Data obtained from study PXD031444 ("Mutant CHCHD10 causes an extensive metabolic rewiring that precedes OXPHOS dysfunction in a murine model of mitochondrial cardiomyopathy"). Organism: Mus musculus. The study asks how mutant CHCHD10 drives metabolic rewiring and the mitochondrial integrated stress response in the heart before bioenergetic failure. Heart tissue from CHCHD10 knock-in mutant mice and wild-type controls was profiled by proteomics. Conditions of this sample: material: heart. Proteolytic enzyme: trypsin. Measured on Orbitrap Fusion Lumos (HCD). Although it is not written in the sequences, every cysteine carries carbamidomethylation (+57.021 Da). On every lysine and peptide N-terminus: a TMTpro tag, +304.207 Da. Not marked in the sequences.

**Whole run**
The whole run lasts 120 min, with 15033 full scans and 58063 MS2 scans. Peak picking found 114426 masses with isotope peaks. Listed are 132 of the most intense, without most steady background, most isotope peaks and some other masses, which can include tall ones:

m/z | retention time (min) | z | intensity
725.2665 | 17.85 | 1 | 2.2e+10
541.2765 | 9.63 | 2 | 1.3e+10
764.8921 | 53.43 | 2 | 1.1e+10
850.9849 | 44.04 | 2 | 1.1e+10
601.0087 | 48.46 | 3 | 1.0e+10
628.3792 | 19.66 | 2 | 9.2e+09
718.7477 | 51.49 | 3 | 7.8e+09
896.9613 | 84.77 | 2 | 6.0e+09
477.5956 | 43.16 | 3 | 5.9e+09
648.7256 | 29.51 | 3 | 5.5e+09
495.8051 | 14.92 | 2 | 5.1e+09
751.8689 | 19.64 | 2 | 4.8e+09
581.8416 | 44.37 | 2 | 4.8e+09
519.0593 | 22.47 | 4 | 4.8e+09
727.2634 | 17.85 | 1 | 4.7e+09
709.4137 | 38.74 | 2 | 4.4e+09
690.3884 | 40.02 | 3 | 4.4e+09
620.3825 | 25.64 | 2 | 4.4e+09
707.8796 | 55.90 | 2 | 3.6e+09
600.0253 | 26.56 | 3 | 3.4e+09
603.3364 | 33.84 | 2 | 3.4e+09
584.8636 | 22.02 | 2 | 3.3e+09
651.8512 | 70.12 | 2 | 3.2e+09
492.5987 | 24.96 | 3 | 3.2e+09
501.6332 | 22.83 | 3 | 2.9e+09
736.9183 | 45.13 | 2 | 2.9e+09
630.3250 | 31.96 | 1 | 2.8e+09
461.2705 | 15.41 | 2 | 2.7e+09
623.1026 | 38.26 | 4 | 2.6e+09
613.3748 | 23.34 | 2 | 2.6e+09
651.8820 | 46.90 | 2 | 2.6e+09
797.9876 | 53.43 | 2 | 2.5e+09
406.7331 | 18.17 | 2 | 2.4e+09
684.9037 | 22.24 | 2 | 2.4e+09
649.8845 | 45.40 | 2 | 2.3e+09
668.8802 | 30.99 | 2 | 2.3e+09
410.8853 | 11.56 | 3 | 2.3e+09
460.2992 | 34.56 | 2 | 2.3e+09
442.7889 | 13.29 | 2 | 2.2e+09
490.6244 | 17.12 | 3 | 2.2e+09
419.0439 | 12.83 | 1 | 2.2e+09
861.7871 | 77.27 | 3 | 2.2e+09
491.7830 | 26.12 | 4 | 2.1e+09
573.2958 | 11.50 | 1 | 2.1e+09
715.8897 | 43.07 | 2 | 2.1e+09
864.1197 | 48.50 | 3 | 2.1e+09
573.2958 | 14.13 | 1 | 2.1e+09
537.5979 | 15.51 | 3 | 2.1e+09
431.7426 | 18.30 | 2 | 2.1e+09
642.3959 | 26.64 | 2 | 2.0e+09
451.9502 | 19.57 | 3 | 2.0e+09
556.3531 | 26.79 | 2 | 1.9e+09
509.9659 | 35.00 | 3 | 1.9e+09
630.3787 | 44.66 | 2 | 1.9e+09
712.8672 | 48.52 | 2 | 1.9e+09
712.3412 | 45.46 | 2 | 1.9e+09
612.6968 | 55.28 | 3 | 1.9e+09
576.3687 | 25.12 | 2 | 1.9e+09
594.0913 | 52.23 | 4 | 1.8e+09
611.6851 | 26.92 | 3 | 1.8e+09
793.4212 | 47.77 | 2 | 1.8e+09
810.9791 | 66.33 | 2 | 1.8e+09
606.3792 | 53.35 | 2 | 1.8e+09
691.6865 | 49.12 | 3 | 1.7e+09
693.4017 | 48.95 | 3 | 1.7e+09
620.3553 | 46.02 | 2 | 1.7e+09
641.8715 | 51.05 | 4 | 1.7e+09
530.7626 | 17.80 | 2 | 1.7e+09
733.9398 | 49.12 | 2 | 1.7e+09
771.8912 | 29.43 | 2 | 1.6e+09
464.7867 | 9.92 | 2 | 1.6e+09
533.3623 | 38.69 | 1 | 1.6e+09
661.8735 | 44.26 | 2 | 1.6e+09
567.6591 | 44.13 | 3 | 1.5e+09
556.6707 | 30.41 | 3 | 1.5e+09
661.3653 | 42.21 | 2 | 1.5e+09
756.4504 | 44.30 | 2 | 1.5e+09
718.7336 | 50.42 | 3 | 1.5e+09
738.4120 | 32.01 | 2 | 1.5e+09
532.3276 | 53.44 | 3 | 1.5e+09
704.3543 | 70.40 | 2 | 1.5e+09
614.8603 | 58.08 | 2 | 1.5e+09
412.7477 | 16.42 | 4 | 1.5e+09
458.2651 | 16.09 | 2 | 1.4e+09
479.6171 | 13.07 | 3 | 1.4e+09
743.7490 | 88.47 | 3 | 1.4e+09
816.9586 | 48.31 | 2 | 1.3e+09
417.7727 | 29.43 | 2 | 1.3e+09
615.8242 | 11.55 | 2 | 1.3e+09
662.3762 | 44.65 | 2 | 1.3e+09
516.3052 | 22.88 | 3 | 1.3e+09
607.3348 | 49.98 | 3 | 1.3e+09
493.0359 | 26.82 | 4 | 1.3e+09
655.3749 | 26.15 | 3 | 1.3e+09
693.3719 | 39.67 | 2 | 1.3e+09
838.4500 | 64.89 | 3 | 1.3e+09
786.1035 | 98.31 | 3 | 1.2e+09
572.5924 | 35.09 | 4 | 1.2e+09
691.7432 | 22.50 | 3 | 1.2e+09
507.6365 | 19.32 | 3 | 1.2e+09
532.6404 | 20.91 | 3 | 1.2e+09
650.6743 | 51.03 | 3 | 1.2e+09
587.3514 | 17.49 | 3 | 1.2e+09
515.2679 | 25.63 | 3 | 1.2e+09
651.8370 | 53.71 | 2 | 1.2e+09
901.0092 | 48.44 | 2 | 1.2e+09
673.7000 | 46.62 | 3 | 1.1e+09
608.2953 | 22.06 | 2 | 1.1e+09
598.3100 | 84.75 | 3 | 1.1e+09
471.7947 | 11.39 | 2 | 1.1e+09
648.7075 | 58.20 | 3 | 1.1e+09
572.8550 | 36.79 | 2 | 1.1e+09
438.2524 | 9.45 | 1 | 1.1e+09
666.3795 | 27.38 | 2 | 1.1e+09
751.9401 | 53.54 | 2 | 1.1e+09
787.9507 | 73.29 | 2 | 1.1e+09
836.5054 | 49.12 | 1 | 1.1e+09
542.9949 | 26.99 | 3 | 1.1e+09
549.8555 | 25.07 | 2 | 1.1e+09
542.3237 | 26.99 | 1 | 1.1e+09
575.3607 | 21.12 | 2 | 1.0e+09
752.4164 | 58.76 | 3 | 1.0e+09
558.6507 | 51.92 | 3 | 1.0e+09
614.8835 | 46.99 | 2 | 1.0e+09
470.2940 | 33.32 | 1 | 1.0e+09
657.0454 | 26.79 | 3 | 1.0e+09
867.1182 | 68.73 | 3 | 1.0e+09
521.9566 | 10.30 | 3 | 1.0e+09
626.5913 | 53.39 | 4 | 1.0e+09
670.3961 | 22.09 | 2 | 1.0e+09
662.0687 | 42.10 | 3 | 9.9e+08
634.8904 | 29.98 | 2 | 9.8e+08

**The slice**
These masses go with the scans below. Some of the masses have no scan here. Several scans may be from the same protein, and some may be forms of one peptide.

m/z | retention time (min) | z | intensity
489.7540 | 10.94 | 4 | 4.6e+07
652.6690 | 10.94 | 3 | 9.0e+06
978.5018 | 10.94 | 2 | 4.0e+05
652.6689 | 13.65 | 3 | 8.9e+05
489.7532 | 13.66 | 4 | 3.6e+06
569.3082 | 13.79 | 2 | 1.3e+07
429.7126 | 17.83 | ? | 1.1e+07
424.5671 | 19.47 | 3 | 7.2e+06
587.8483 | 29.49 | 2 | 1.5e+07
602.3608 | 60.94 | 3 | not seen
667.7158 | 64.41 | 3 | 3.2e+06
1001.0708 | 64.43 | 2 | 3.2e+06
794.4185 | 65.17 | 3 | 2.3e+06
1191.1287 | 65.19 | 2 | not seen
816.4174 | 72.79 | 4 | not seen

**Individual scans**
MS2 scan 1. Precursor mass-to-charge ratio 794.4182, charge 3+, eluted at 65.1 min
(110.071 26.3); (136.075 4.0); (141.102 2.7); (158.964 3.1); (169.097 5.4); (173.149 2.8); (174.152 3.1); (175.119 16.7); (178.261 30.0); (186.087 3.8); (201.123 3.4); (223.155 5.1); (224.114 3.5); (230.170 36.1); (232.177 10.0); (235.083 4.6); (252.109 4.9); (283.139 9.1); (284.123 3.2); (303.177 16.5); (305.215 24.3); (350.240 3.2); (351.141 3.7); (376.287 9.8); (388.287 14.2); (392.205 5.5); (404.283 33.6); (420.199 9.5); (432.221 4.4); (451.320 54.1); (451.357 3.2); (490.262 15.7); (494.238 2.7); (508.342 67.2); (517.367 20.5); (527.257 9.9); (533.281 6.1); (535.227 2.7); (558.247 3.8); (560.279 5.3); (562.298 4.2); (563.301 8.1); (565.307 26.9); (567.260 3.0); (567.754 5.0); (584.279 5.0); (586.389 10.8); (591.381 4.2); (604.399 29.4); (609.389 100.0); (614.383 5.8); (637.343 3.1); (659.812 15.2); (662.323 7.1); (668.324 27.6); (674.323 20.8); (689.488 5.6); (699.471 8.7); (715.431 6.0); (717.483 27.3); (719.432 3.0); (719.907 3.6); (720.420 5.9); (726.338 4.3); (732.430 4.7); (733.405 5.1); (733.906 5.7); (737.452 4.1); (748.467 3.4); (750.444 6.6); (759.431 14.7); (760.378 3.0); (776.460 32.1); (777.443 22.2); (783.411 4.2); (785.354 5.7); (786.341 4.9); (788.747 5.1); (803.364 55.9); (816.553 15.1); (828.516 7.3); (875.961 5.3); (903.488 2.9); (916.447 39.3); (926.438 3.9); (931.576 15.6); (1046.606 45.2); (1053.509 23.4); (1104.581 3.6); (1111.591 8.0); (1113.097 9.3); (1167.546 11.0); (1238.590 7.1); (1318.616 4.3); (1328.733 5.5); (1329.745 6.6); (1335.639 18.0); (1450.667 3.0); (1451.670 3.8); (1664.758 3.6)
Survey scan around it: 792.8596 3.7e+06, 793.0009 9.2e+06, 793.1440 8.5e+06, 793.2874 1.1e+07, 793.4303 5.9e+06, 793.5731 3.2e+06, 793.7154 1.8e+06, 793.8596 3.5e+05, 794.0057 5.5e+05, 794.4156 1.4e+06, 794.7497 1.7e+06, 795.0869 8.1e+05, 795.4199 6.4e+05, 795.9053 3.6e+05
Peaks accounted for: imm(H) at 110.07, internal PA-28 at 141.10, internal PA at 169.10, y1 at 175.12, internal AN at 186.09, internal LS at 201.12, internal NH-28 at 224.11, internal NH at 252.11, internal PAN at 283.14, internal DPA at 284.12, y2 at 303.18, tag ion at 305.22, a1 at 376.29, b1 at 404.28, internal PANH at 420.20, y3 at 432.22, internal NHIE at 494.24, b2 at 517.37, y8^2+ at 527.26, internal PANHI at 533.28, y4 at 560.28, y9^2+ at 584.28, b3-18 at 586.39, b3 at 604.40, y11-17^2+ at 659.81, internal PANHIE at 662.32, y11^2+ at 668.32, y5 at 674.32, a4 at 689.49, b4-18 at 699.47, b4 at 717.48, b11^2+ at 733.41, b11^2+ iso1 at 733.91, y6-18 at 785.35, y6-17 at 786.34, parent-17^3+ at 788.75, y6 at 803.36, b5 at 816.55, y7 at 916.45, b6 at 931.58, b7 at 1046.61, y8 at 1053.51, y9 at 1167.55, y10 at 1238.59, y11-17 at 1318.62, b10 at 1328.73, b10 iso1 at 1329.75, y11 at 1335.64, y12 at 1450.67, y12 iso1 at 1451.67, y14 at 1664.76
Putative peptide: VLSLVDDPANHIENQEQR
Confidence: 0.99

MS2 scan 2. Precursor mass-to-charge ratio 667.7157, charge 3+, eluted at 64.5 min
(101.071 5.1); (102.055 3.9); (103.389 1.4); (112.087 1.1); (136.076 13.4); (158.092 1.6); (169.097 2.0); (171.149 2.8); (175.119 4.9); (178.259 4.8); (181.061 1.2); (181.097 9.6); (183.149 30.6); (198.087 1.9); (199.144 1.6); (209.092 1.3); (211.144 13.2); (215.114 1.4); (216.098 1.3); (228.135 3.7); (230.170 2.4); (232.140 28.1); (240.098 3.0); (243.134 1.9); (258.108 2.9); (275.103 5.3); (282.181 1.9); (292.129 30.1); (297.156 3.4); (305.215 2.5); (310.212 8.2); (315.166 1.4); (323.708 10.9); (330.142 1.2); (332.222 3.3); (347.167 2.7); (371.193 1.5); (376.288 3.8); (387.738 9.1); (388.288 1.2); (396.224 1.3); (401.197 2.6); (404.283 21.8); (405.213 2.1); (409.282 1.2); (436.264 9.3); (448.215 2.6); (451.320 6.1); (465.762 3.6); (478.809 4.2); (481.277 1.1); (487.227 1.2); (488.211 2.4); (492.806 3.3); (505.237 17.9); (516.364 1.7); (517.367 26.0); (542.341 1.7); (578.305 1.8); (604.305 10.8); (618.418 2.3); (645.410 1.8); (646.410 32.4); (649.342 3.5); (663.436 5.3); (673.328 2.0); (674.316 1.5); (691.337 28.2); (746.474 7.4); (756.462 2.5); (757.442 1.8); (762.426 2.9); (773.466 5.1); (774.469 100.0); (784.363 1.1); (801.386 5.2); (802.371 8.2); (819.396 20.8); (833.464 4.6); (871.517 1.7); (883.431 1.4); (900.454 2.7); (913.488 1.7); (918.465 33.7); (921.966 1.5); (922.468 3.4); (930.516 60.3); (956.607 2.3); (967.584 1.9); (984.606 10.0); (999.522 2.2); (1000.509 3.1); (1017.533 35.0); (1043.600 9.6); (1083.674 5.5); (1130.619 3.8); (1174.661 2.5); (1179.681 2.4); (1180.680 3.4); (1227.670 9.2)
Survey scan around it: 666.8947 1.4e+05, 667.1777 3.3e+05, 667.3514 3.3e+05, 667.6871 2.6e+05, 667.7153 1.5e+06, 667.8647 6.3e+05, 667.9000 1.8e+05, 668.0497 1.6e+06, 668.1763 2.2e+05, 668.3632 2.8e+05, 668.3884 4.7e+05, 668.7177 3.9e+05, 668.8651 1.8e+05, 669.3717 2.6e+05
Peaks accounted for: imm(Q) at 101.07, imm(E) at 102.06, imm(R-17) at 112.09, y1-17 at 158.09, internal VV-28 at 171.15, y1 at 175.12, internal PI-28 at 183.15, internal VV at 199.14, internal PI at 211.14, y2-17 at 215.11, y4-17^2+ at 216.10, internal VQ at 228.14, y2 at 232.14, internal EQ-18 at 240.10, internal LE at 243.13, internal EQ at 258.11, internal VQS-18 at 297.16, tag ion at 305.22, internal PIV at 310.21, internal VQS at 315.17, y3-17 at 330.14, y3 at 347.17, internal LEQ at 371.19, a1 at 376.29, y8-18^2+ at 401.20, b1 at 404.28, internal PIVV at 409.28, y4 at 448.22, y5-18 at 487.23, y5-17 at 488.21, y5 at 505.24, b2 at 517.37, y6 at 604.31, a3 at 618.42, b3 at 646.41, y7-18 at 673.33, y7-17 at 674.32, y7 at 691.34, a4 at 746.47, b4-18 at 756.46, b4-17 at 757.44, b4 at 774.47, y8-18 at 801.39, y8-17 at 802.37, y8 at 819.40, b5 at 871.52, y9-18 at 900.45, y9 at 918.47, a6 at 956.61, b6-17 at 967.58, b6 at 984.61, y10-18 at 999.52, y10-17 at 1000.51, y10 at 1017.53, b7 at 1083.67, y11 at 1130.62, y12 at 1227.67
Putative peptide: VLEQPIVVQSVGTDGR
Confidence: 0.99

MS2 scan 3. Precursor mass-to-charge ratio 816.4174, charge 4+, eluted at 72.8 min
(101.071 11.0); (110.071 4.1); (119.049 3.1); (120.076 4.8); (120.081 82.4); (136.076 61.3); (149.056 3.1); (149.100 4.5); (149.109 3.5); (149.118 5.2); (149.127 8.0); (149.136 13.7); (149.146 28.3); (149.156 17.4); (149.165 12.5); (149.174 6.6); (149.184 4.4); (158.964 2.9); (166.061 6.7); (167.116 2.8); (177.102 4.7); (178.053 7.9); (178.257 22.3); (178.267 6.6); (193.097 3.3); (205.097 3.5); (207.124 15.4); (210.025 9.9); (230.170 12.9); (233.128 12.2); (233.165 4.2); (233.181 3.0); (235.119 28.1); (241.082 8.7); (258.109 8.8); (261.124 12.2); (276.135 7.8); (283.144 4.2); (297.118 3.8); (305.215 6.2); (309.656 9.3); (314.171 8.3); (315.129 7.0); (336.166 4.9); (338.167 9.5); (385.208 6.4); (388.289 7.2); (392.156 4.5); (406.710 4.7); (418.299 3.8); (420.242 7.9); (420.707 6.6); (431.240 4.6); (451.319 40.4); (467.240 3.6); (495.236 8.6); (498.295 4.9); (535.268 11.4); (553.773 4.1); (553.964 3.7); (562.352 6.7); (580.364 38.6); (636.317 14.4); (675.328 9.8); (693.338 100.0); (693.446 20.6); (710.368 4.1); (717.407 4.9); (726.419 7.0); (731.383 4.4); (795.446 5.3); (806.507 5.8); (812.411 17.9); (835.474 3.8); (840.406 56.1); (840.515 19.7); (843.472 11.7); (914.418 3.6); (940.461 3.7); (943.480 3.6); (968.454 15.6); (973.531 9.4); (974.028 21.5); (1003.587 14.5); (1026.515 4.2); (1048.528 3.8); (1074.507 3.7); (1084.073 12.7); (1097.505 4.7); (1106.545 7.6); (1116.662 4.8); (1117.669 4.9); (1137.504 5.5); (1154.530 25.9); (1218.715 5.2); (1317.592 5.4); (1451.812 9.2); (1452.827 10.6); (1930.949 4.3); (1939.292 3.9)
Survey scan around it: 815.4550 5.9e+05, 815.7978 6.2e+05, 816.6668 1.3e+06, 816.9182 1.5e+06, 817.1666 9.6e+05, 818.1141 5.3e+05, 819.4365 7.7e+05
Peaks accounted for: imm(Q) at 101.07, imm(H) at 110.07, imm(F) at 120.08, imm(Y) at 136.08, internal GF-28 at 177.10, internal GF at 205.10, internal PH-28 at 207.12, internal YP-28 at 233.13, internal PH at 235.12, internal QE at 258.11, internal YP at 261.12, internal FQ at 276.14, internal QEG-18 at 297.12, tag ion at 305.22, internal QEG at 315.13, internal PHT at 336.17, b1 at 420.24, y1 at 451.32, internal PYPH at 495.24, b2 at 535.27, y2-18 at 562.35, y2 at 580.36, b3 at 636.32, b4-18 at 675.33, b4 at 693.34, y3 at 693.45, y9-18^2+ at 717.41, y9^2+ at 726.42, a5 at 812.41, b5 at 840.41, y4 at 840.52, y11^2+ at 843.47, y13^2+ at 973.53, y13^2+ iso1 at 974.03, y5 at 1003.59, b7 at 1097.51, y6 at 1116.66, y6 iso1 at 1117.67, b8-17 at 1137.50, b8 at 1154.53, b9 at 1317.59, y9 at 1451.81, y9 iso1 at 1452.83
Putative peptide: DDTGFQEGYPYPHPHTLYFLEK
Confidence: 0.99

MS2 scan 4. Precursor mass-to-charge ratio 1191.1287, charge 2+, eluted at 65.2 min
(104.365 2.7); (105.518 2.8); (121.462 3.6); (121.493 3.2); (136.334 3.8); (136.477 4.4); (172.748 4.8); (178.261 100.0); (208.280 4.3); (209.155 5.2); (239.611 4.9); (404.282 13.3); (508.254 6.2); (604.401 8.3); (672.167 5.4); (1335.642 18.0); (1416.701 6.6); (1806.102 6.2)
The same neutral mass as scan 1, at another charge and at about the same time. Recurring here: scan 1's b1, b3 and y11.
Peaks accounted for: b1 at 404.28, b3 at 604.40, y11 at 1335.64
Putative peptide: VLSLVDDPANHIENQEQR
Confidence: 0.60

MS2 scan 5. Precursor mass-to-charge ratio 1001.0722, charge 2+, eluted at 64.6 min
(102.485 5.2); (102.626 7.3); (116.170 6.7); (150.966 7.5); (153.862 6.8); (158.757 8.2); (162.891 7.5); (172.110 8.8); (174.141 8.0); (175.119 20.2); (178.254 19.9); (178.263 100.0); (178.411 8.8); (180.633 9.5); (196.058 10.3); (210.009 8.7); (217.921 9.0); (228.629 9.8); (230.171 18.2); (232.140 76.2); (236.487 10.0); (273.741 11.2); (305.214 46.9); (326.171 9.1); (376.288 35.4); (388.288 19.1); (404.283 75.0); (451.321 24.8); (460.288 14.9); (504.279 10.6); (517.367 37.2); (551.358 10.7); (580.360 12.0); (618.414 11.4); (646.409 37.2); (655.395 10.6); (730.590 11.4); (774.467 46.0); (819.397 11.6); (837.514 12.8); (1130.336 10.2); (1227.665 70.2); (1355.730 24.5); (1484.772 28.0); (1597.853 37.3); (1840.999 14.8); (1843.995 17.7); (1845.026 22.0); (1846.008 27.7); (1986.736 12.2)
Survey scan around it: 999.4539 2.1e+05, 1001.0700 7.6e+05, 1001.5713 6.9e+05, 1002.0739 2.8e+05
Same neutral mass as scan 2, at another charge and at about the same time. Shared peaks include scan 2's b1, b2, b3, b4, y1, y2, y8 and y12.
Peaks accounted for: y1 at 175.12, y2 at 232.14, tag ion at 305.21, a1 at 376.29, b1 at 404.28, b2 at 517.37, a3 at 618.41, b3 at 646.41, b4 at 774.47, y8 at 819.40, y12 at 1227.67, y13 at 1355.73, y14 at 1484.77, y15 at 1597.85
Putative peptide: VLEQPIVVQSVGTDGR
Confidence: 0.90

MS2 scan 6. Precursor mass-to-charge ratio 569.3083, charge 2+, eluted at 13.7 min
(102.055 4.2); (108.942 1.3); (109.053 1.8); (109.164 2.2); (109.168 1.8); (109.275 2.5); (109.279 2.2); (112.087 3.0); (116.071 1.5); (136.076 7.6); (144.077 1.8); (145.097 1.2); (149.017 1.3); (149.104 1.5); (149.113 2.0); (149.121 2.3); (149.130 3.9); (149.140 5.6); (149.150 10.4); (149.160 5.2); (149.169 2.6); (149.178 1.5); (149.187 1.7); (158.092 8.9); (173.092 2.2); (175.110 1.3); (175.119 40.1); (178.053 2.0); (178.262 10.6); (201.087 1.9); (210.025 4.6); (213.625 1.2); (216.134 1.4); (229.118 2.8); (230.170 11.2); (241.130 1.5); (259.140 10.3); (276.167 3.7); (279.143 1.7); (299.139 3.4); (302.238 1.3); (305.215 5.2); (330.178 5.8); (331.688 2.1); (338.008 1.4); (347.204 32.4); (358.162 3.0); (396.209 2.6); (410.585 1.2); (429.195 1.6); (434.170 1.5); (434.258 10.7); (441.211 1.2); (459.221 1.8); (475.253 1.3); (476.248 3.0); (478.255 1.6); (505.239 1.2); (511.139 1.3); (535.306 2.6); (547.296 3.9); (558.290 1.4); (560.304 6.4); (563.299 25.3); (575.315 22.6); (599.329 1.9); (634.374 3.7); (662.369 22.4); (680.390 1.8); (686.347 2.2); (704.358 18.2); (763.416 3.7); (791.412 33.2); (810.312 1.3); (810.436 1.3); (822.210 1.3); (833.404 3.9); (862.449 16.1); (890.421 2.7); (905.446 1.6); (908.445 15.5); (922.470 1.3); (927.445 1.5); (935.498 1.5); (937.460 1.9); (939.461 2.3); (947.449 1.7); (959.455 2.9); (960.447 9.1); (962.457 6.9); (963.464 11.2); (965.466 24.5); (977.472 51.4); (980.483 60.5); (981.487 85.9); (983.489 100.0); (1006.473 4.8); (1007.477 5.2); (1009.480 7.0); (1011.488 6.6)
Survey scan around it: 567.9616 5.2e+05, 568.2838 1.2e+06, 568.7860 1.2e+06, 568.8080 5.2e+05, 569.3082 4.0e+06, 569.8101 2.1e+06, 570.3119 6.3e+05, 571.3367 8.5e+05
Peaks accounted for: imm(E) at 102.06, imm(R-17) at 112.09, y1-17 at 158.09, y1 at 175.12, y2-17 at 259.14, y2 at 276.17, tag ion at 305.22, y3-17 at 330.18, y3 at 347.20, internal EVE at 358.16, internal EVEA at 429.20, b1 at 434.26, y4-17 at 459.22, y4 at 476.25, a2 at 535.31, y5-17 at 558.29, parent-18^2+ at 560.30, b2 at 563.30, y5 at 575.32, a3 at 634.37, b3 at 662.37, y6-18 at 686.35, y6 at 704.36, a4 at 763.42, b4 at 791.41, b5 at 862.45
Putative peptide: EEVEATR
Confidence: 0.99

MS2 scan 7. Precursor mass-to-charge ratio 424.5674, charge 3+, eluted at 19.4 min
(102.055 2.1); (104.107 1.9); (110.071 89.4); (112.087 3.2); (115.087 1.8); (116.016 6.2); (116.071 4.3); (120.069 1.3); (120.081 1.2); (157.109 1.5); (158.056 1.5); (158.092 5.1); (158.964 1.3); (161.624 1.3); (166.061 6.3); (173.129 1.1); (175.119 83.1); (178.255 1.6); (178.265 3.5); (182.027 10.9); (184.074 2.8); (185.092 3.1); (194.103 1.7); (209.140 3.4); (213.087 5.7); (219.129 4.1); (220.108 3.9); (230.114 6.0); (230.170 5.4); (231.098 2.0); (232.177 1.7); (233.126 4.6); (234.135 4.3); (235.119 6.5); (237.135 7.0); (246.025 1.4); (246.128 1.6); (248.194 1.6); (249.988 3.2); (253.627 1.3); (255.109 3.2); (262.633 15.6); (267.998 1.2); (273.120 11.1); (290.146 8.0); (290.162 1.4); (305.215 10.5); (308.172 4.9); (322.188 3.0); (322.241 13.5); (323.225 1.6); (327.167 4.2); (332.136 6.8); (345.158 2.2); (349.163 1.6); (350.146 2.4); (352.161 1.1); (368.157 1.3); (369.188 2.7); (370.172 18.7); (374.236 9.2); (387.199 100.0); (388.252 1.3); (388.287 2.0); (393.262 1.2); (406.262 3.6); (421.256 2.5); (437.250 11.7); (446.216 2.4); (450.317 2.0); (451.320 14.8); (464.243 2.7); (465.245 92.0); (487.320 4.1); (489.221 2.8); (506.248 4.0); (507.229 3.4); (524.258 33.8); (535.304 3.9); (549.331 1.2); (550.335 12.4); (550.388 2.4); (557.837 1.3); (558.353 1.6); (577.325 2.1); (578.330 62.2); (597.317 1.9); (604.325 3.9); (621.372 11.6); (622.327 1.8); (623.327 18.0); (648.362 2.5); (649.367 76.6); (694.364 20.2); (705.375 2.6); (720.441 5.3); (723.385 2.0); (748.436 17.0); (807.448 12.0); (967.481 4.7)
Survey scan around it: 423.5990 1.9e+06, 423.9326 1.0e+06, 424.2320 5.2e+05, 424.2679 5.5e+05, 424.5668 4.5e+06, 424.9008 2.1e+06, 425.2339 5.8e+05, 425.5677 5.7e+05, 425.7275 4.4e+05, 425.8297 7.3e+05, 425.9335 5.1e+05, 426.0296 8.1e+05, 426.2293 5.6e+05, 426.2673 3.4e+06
Peaks accounted for: imm(H) at 110.07, imm(R-17) at 112.09, y1-18 at 157.11, y1-17 at 158.09, y1 at 175.12, internal PD-28 at 185.09, y3^2+ at 194.10, internal VH-28 at 209.14, internal PD at 213.09, internal HP at 235.12, internal VH at 237.14, y4-18^2+ at 253.63, y4^2+ at 262.63, y2-17 at 273.12, y2 at 290.15, tag ion at 305.22, internal AVH at 308.17, internal HPD at 350.15, y3-18 at 369.19, y3-17 at 370.17, y3 at 387.20, internal LAVH at 421.26, a1 at 437.25, b1 at 465.25, y4-18 at 506.25, y4-17 at 507.23, y4 at 524.26, a2 at 550.34, b2 at 578.33, a3 at 621.37, y5 at 623.33, b3 at 649.37, y6 at 694.36, a4 at 720.44, b4 at 748.44, y7 at 807.45
Putative peptide: CLAVHPDR
Confidence: 0.99

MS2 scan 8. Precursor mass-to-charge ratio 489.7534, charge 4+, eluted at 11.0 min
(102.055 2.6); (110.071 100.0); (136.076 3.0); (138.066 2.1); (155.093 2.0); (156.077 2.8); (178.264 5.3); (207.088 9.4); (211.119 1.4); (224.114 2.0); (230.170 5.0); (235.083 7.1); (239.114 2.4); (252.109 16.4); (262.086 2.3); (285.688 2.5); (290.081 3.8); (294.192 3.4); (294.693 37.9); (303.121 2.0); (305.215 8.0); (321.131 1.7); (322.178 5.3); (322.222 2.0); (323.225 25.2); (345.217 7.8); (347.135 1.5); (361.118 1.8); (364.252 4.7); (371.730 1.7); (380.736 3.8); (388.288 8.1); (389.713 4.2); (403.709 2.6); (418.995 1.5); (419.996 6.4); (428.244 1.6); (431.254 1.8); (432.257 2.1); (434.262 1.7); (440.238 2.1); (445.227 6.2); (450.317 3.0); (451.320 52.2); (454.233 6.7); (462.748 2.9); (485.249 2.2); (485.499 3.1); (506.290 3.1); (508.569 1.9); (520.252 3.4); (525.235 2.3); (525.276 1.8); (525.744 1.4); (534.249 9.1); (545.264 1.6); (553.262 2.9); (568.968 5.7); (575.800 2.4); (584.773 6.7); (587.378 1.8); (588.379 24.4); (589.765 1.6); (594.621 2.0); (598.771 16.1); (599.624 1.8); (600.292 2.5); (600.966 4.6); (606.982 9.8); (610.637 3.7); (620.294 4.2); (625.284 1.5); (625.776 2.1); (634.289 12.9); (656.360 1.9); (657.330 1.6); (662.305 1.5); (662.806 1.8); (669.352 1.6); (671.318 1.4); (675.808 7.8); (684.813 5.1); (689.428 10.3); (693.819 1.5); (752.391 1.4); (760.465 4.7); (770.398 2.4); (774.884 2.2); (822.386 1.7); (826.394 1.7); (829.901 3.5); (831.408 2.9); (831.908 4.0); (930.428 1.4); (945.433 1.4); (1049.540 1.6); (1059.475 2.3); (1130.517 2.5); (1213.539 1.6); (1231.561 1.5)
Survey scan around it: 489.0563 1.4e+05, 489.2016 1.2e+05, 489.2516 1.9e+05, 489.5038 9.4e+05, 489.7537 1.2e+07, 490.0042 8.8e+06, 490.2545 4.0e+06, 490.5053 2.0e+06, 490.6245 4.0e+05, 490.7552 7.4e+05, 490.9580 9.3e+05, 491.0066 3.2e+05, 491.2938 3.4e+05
Peaks accounted for: imm(E) at 102.06, imm(H) at 110.07, imm(Y) at 136.08, internal TH-28 at 211.12, internal TH at 239.11, internal TC at 262.09, internal CE at 290.08, y2^2+ at 294.69, tag ion at 305.22, b3^2+ at 322.18, y3^2+ at 345.22, internal CEA at 361.12, y4-18^2+ at 371.73, y4^2+ at 380.74, b4^2+ at 403.71, b5-18^2+ at 445.23, y1 at 451.32, b5^2+ at 454.23, parent-18^4+ at 485.25, parent-17^4+ at 485.50, y6^2+ at 525.28, b6^2+ at 534.25, y7^2+ at 575.80, y2 at 588.38, b7-18^2+ at 589.77, b7^2+ at 598.77, b8-18^2+ at 625.28, b8-17^2+ at 625.78, b8^2+ at 634.29, y8^2+ at 657.33, b9-18^2+ at 675.81, b9^2+ at 684.81, y3 at 689.43, y4 at 760.47, y6 at 1049.54
Putative peptide: HNSYTCEATHK
Confidence: 0.99

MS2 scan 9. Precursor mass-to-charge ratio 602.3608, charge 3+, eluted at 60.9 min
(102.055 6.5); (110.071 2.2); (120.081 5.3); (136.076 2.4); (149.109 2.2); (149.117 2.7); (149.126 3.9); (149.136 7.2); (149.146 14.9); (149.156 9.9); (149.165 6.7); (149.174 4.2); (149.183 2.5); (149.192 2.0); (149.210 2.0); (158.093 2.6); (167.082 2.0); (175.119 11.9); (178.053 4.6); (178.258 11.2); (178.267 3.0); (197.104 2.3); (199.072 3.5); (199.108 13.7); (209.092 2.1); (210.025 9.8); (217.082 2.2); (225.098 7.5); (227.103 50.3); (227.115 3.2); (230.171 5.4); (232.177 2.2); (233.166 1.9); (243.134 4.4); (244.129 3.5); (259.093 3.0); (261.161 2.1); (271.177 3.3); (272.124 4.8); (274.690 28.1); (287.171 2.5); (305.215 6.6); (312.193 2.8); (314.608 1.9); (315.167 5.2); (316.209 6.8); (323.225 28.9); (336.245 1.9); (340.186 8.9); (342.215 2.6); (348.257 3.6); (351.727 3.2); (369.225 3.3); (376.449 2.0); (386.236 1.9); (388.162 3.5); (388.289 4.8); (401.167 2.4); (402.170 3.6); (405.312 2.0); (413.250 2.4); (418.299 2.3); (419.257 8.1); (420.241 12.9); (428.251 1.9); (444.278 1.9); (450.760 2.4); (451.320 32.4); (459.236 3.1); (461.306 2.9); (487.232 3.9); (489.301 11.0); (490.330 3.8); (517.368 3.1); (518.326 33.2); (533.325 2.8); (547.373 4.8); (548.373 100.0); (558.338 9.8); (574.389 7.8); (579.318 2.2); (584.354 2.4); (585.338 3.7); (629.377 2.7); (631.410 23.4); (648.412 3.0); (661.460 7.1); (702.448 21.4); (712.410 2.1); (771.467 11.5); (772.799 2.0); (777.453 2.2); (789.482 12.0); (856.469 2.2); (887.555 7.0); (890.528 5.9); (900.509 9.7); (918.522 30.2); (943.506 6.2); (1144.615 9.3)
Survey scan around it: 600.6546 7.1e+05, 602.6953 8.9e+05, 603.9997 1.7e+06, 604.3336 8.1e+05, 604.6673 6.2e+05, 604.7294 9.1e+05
Peaks accounted for: imm(E) at 102.06, internal SE-18 at 199.07, internal EP-28 at 199.11, internal EP-18 at 209.09, internal SE at 217.08, internal EP at 227.10, internal EI at 243.13, y2^2+ at 274.69, tag ion at 305.22, internal PEI at 340.19, b1 at 419.26, y5^2+ at 444.28, y1 at 451.32, a2 at 490.33, b2 at 518.33, y2 at 548.37, y8-17^2+ at 579.32, b3 at 631.41, y3 at 661.46, b4 at 702.45, b5-18 at 771.47, b5 at 789.48, y5 at 887.56, a6 at 890.53, b6-18 at 900.51, b6 at 918.52, b8 at 1144.62
Putative peptide: NVLASEPEIPK
Confidence: 0.99

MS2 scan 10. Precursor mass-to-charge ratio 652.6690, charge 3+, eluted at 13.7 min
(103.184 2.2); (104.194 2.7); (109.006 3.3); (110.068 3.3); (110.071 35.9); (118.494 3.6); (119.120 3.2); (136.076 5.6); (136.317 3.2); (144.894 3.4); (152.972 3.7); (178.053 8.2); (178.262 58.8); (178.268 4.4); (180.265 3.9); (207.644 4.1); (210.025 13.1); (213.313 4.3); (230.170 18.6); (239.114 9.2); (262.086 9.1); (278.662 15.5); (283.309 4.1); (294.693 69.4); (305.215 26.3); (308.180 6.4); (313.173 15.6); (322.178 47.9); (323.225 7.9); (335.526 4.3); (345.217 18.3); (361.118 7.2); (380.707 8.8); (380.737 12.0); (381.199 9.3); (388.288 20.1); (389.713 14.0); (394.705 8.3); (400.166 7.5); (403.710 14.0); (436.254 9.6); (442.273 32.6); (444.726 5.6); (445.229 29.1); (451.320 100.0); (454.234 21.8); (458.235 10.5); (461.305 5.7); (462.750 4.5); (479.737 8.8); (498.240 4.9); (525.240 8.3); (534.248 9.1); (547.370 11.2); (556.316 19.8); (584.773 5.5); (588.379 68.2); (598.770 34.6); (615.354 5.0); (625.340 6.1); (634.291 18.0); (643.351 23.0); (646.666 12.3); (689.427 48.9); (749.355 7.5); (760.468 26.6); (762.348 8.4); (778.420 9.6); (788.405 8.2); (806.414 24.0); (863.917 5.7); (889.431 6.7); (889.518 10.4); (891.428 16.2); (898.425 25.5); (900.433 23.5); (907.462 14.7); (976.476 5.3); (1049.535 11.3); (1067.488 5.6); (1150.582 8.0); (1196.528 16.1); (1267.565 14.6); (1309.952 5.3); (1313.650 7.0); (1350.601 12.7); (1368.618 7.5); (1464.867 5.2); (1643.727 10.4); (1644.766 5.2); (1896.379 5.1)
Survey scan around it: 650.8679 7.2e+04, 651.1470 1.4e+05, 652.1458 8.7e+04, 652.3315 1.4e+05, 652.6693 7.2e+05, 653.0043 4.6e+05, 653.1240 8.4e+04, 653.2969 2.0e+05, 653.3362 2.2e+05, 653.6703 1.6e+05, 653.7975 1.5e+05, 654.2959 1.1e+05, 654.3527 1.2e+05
Same neutral mass as scan 8, at another charge, but 3 min later. Recurring here: that scan's y1, y2, y2^2+, y3, y3^2+, y4, y4^2+ and y6.
Peaks accounted for: imm(H) at 110.07, imm(Y) at 136.08, internal TH at 239.11, internal TC at 262.09, b2^2+ at 278.66, y2^2+ at 294.69, tag ion at 305.22, b3-18^2+ at 313.17, b3^2+ at 322.18, y3^2+ at 345.22, internal CEA at 361.12, y4^2+ at 380.74, b4-18^2+ at 394.71, b4^2+ at 403.71, y5-18^2+ at 436.25, b1 at 442.27, b5-18^2+ at 445.23, y1 at 451.32, b5^2+ at 454.23, b6-18^2+ at 525.24, b6^2+ at 534.25, b2 at 556.32, y2 at 588.38, b7^2+ at 598.77, a3 at 615.35, b3-18 at 625.34, b8^2+ at 634.29, b3 at 643.35, parent-18^3+ at 646.67, y3 at 689.43, y10-17^2+ at 749.36, y4 at 760.47, a4 at 778.42, b4-18 at 788.41, b4 at 806.41, b5 at 907.46, y6 at 1049.54, b6 at 1067.49, y7 at 1150.58, b7 at 1196.53, b8 at 1267.57, y8 at 1313.65, b9-18 at 1350.60, b9 at 1368.62
Putative peptide: HNSYTCEATHK
Confidence: 0.99

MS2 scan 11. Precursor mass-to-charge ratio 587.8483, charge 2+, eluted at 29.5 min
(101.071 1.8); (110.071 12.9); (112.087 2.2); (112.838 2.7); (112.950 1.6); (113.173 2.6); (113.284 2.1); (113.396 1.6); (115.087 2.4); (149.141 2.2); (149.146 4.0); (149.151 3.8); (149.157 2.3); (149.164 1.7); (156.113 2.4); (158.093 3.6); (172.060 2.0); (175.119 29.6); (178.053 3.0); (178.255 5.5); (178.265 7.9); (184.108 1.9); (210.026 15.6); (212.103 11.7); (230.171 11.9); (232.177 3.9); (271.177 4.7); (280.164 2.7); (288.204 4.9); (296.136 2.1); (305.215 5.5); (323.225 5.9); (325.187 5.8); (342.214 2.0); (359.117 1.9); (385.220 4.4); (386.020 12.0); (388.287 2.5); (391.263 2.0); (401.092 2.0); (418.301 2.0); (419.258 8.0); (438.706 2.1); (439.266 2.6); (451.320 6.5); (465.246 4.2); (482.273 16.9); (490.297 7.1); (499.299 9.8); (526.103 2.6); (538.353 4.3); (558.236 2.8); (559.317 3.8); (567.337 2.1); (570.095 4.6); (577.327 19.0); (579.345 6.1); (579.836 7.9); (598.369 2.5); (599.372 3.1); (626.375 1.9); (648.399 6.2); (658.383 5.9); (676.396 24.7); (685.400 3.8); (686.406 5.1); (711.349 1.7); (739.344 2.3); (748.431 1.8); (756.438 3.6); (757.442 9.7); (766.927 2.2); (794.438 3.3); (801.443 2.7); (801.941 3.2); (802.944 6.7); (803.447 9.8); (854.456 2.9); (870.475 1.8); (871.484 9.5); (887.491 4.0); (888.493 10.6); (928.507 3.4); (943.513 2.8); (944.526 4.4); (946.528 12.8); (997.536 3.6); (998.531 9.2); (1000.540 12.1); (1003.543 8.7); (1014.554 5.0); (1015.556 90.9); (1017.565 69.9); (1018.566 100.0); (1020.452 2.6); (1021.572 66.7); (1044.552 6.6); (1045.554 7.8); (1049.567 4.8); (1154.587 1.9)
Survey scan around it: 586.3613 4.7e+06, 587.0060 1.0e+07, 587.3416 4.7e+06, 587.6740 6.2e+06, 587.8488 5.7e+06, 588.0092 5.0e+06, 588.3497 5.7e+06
Peaks accounted for: imm(R-17) at 112.09, y1-17 at 158.09, y1 at 175.12, y2-17 at 271.18, y2 at 288.20, tag ion at 305.22, y3-17 at 385.22, a1 at 391.26, b1 at 419.26, y4-17 at 482.27, b2 at 490.30, y4 at 499.30, b3-18 at 559.32, b3 at 577.33, y5 at 598.37, a4 at 648.40, b4-18 at 658.38, b4 at 676.40, y6 at 685.40, y7 at 756.44, b6 at 887.49
Putative peptide: NASVPNLR
Confidence: 0.99

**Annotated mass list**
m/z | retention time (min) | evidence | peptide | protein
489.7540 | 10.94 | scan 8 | HNSYTCEATHK | Igkc
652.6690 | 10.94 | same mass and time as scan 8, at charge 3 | HNSYTCEATHK | Igkc
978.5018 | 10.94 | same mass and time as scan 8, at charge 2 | HNSYTCEATHK | Igkc
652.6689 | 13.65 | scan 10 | HNSYTCEATHK | Igkc
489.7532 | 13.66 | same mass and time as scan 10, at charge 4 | HNSYTCEATHK | Igkc
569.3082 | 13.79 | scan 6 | EEVEATR | Mrpl37
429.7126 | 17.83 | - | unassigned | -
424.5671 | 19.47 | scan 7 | CLAVHPDR | Eml1
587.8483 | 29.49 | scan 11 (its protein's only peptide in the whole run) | NASVPNLR | Mtfr1l (rests on one peptide)
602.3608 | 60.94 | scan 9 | NVLASEPEIPK | Ak2
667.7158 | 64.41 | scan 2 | VLEQPIVVQSVGTDGR | Mrpl37
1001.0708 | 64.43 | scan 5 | VLEQPIVVQSVGTDGR | Mrpl37
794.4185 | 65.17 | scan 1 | VLSLVDDPANHIENQEQR | Mrpl37
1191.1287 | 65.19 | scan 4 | VLSLVDDPANHIENQEQR (uncertain) | Mrpl37, if the peptide is right
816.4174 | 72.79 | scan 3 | DDTGFQEGYPYPHPHTLYFLEK | Mrpl37

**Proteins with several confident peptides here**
- Scans 1, 2, 3, 5 and 6: 4 peptides of Large ribosomal subunit protein mL37 (Mrpl37, Q921S7). These scans cover residues 136-153, 243-249, 275-296 and 335-350 of its 423 residues. Scan 4 may belong here too.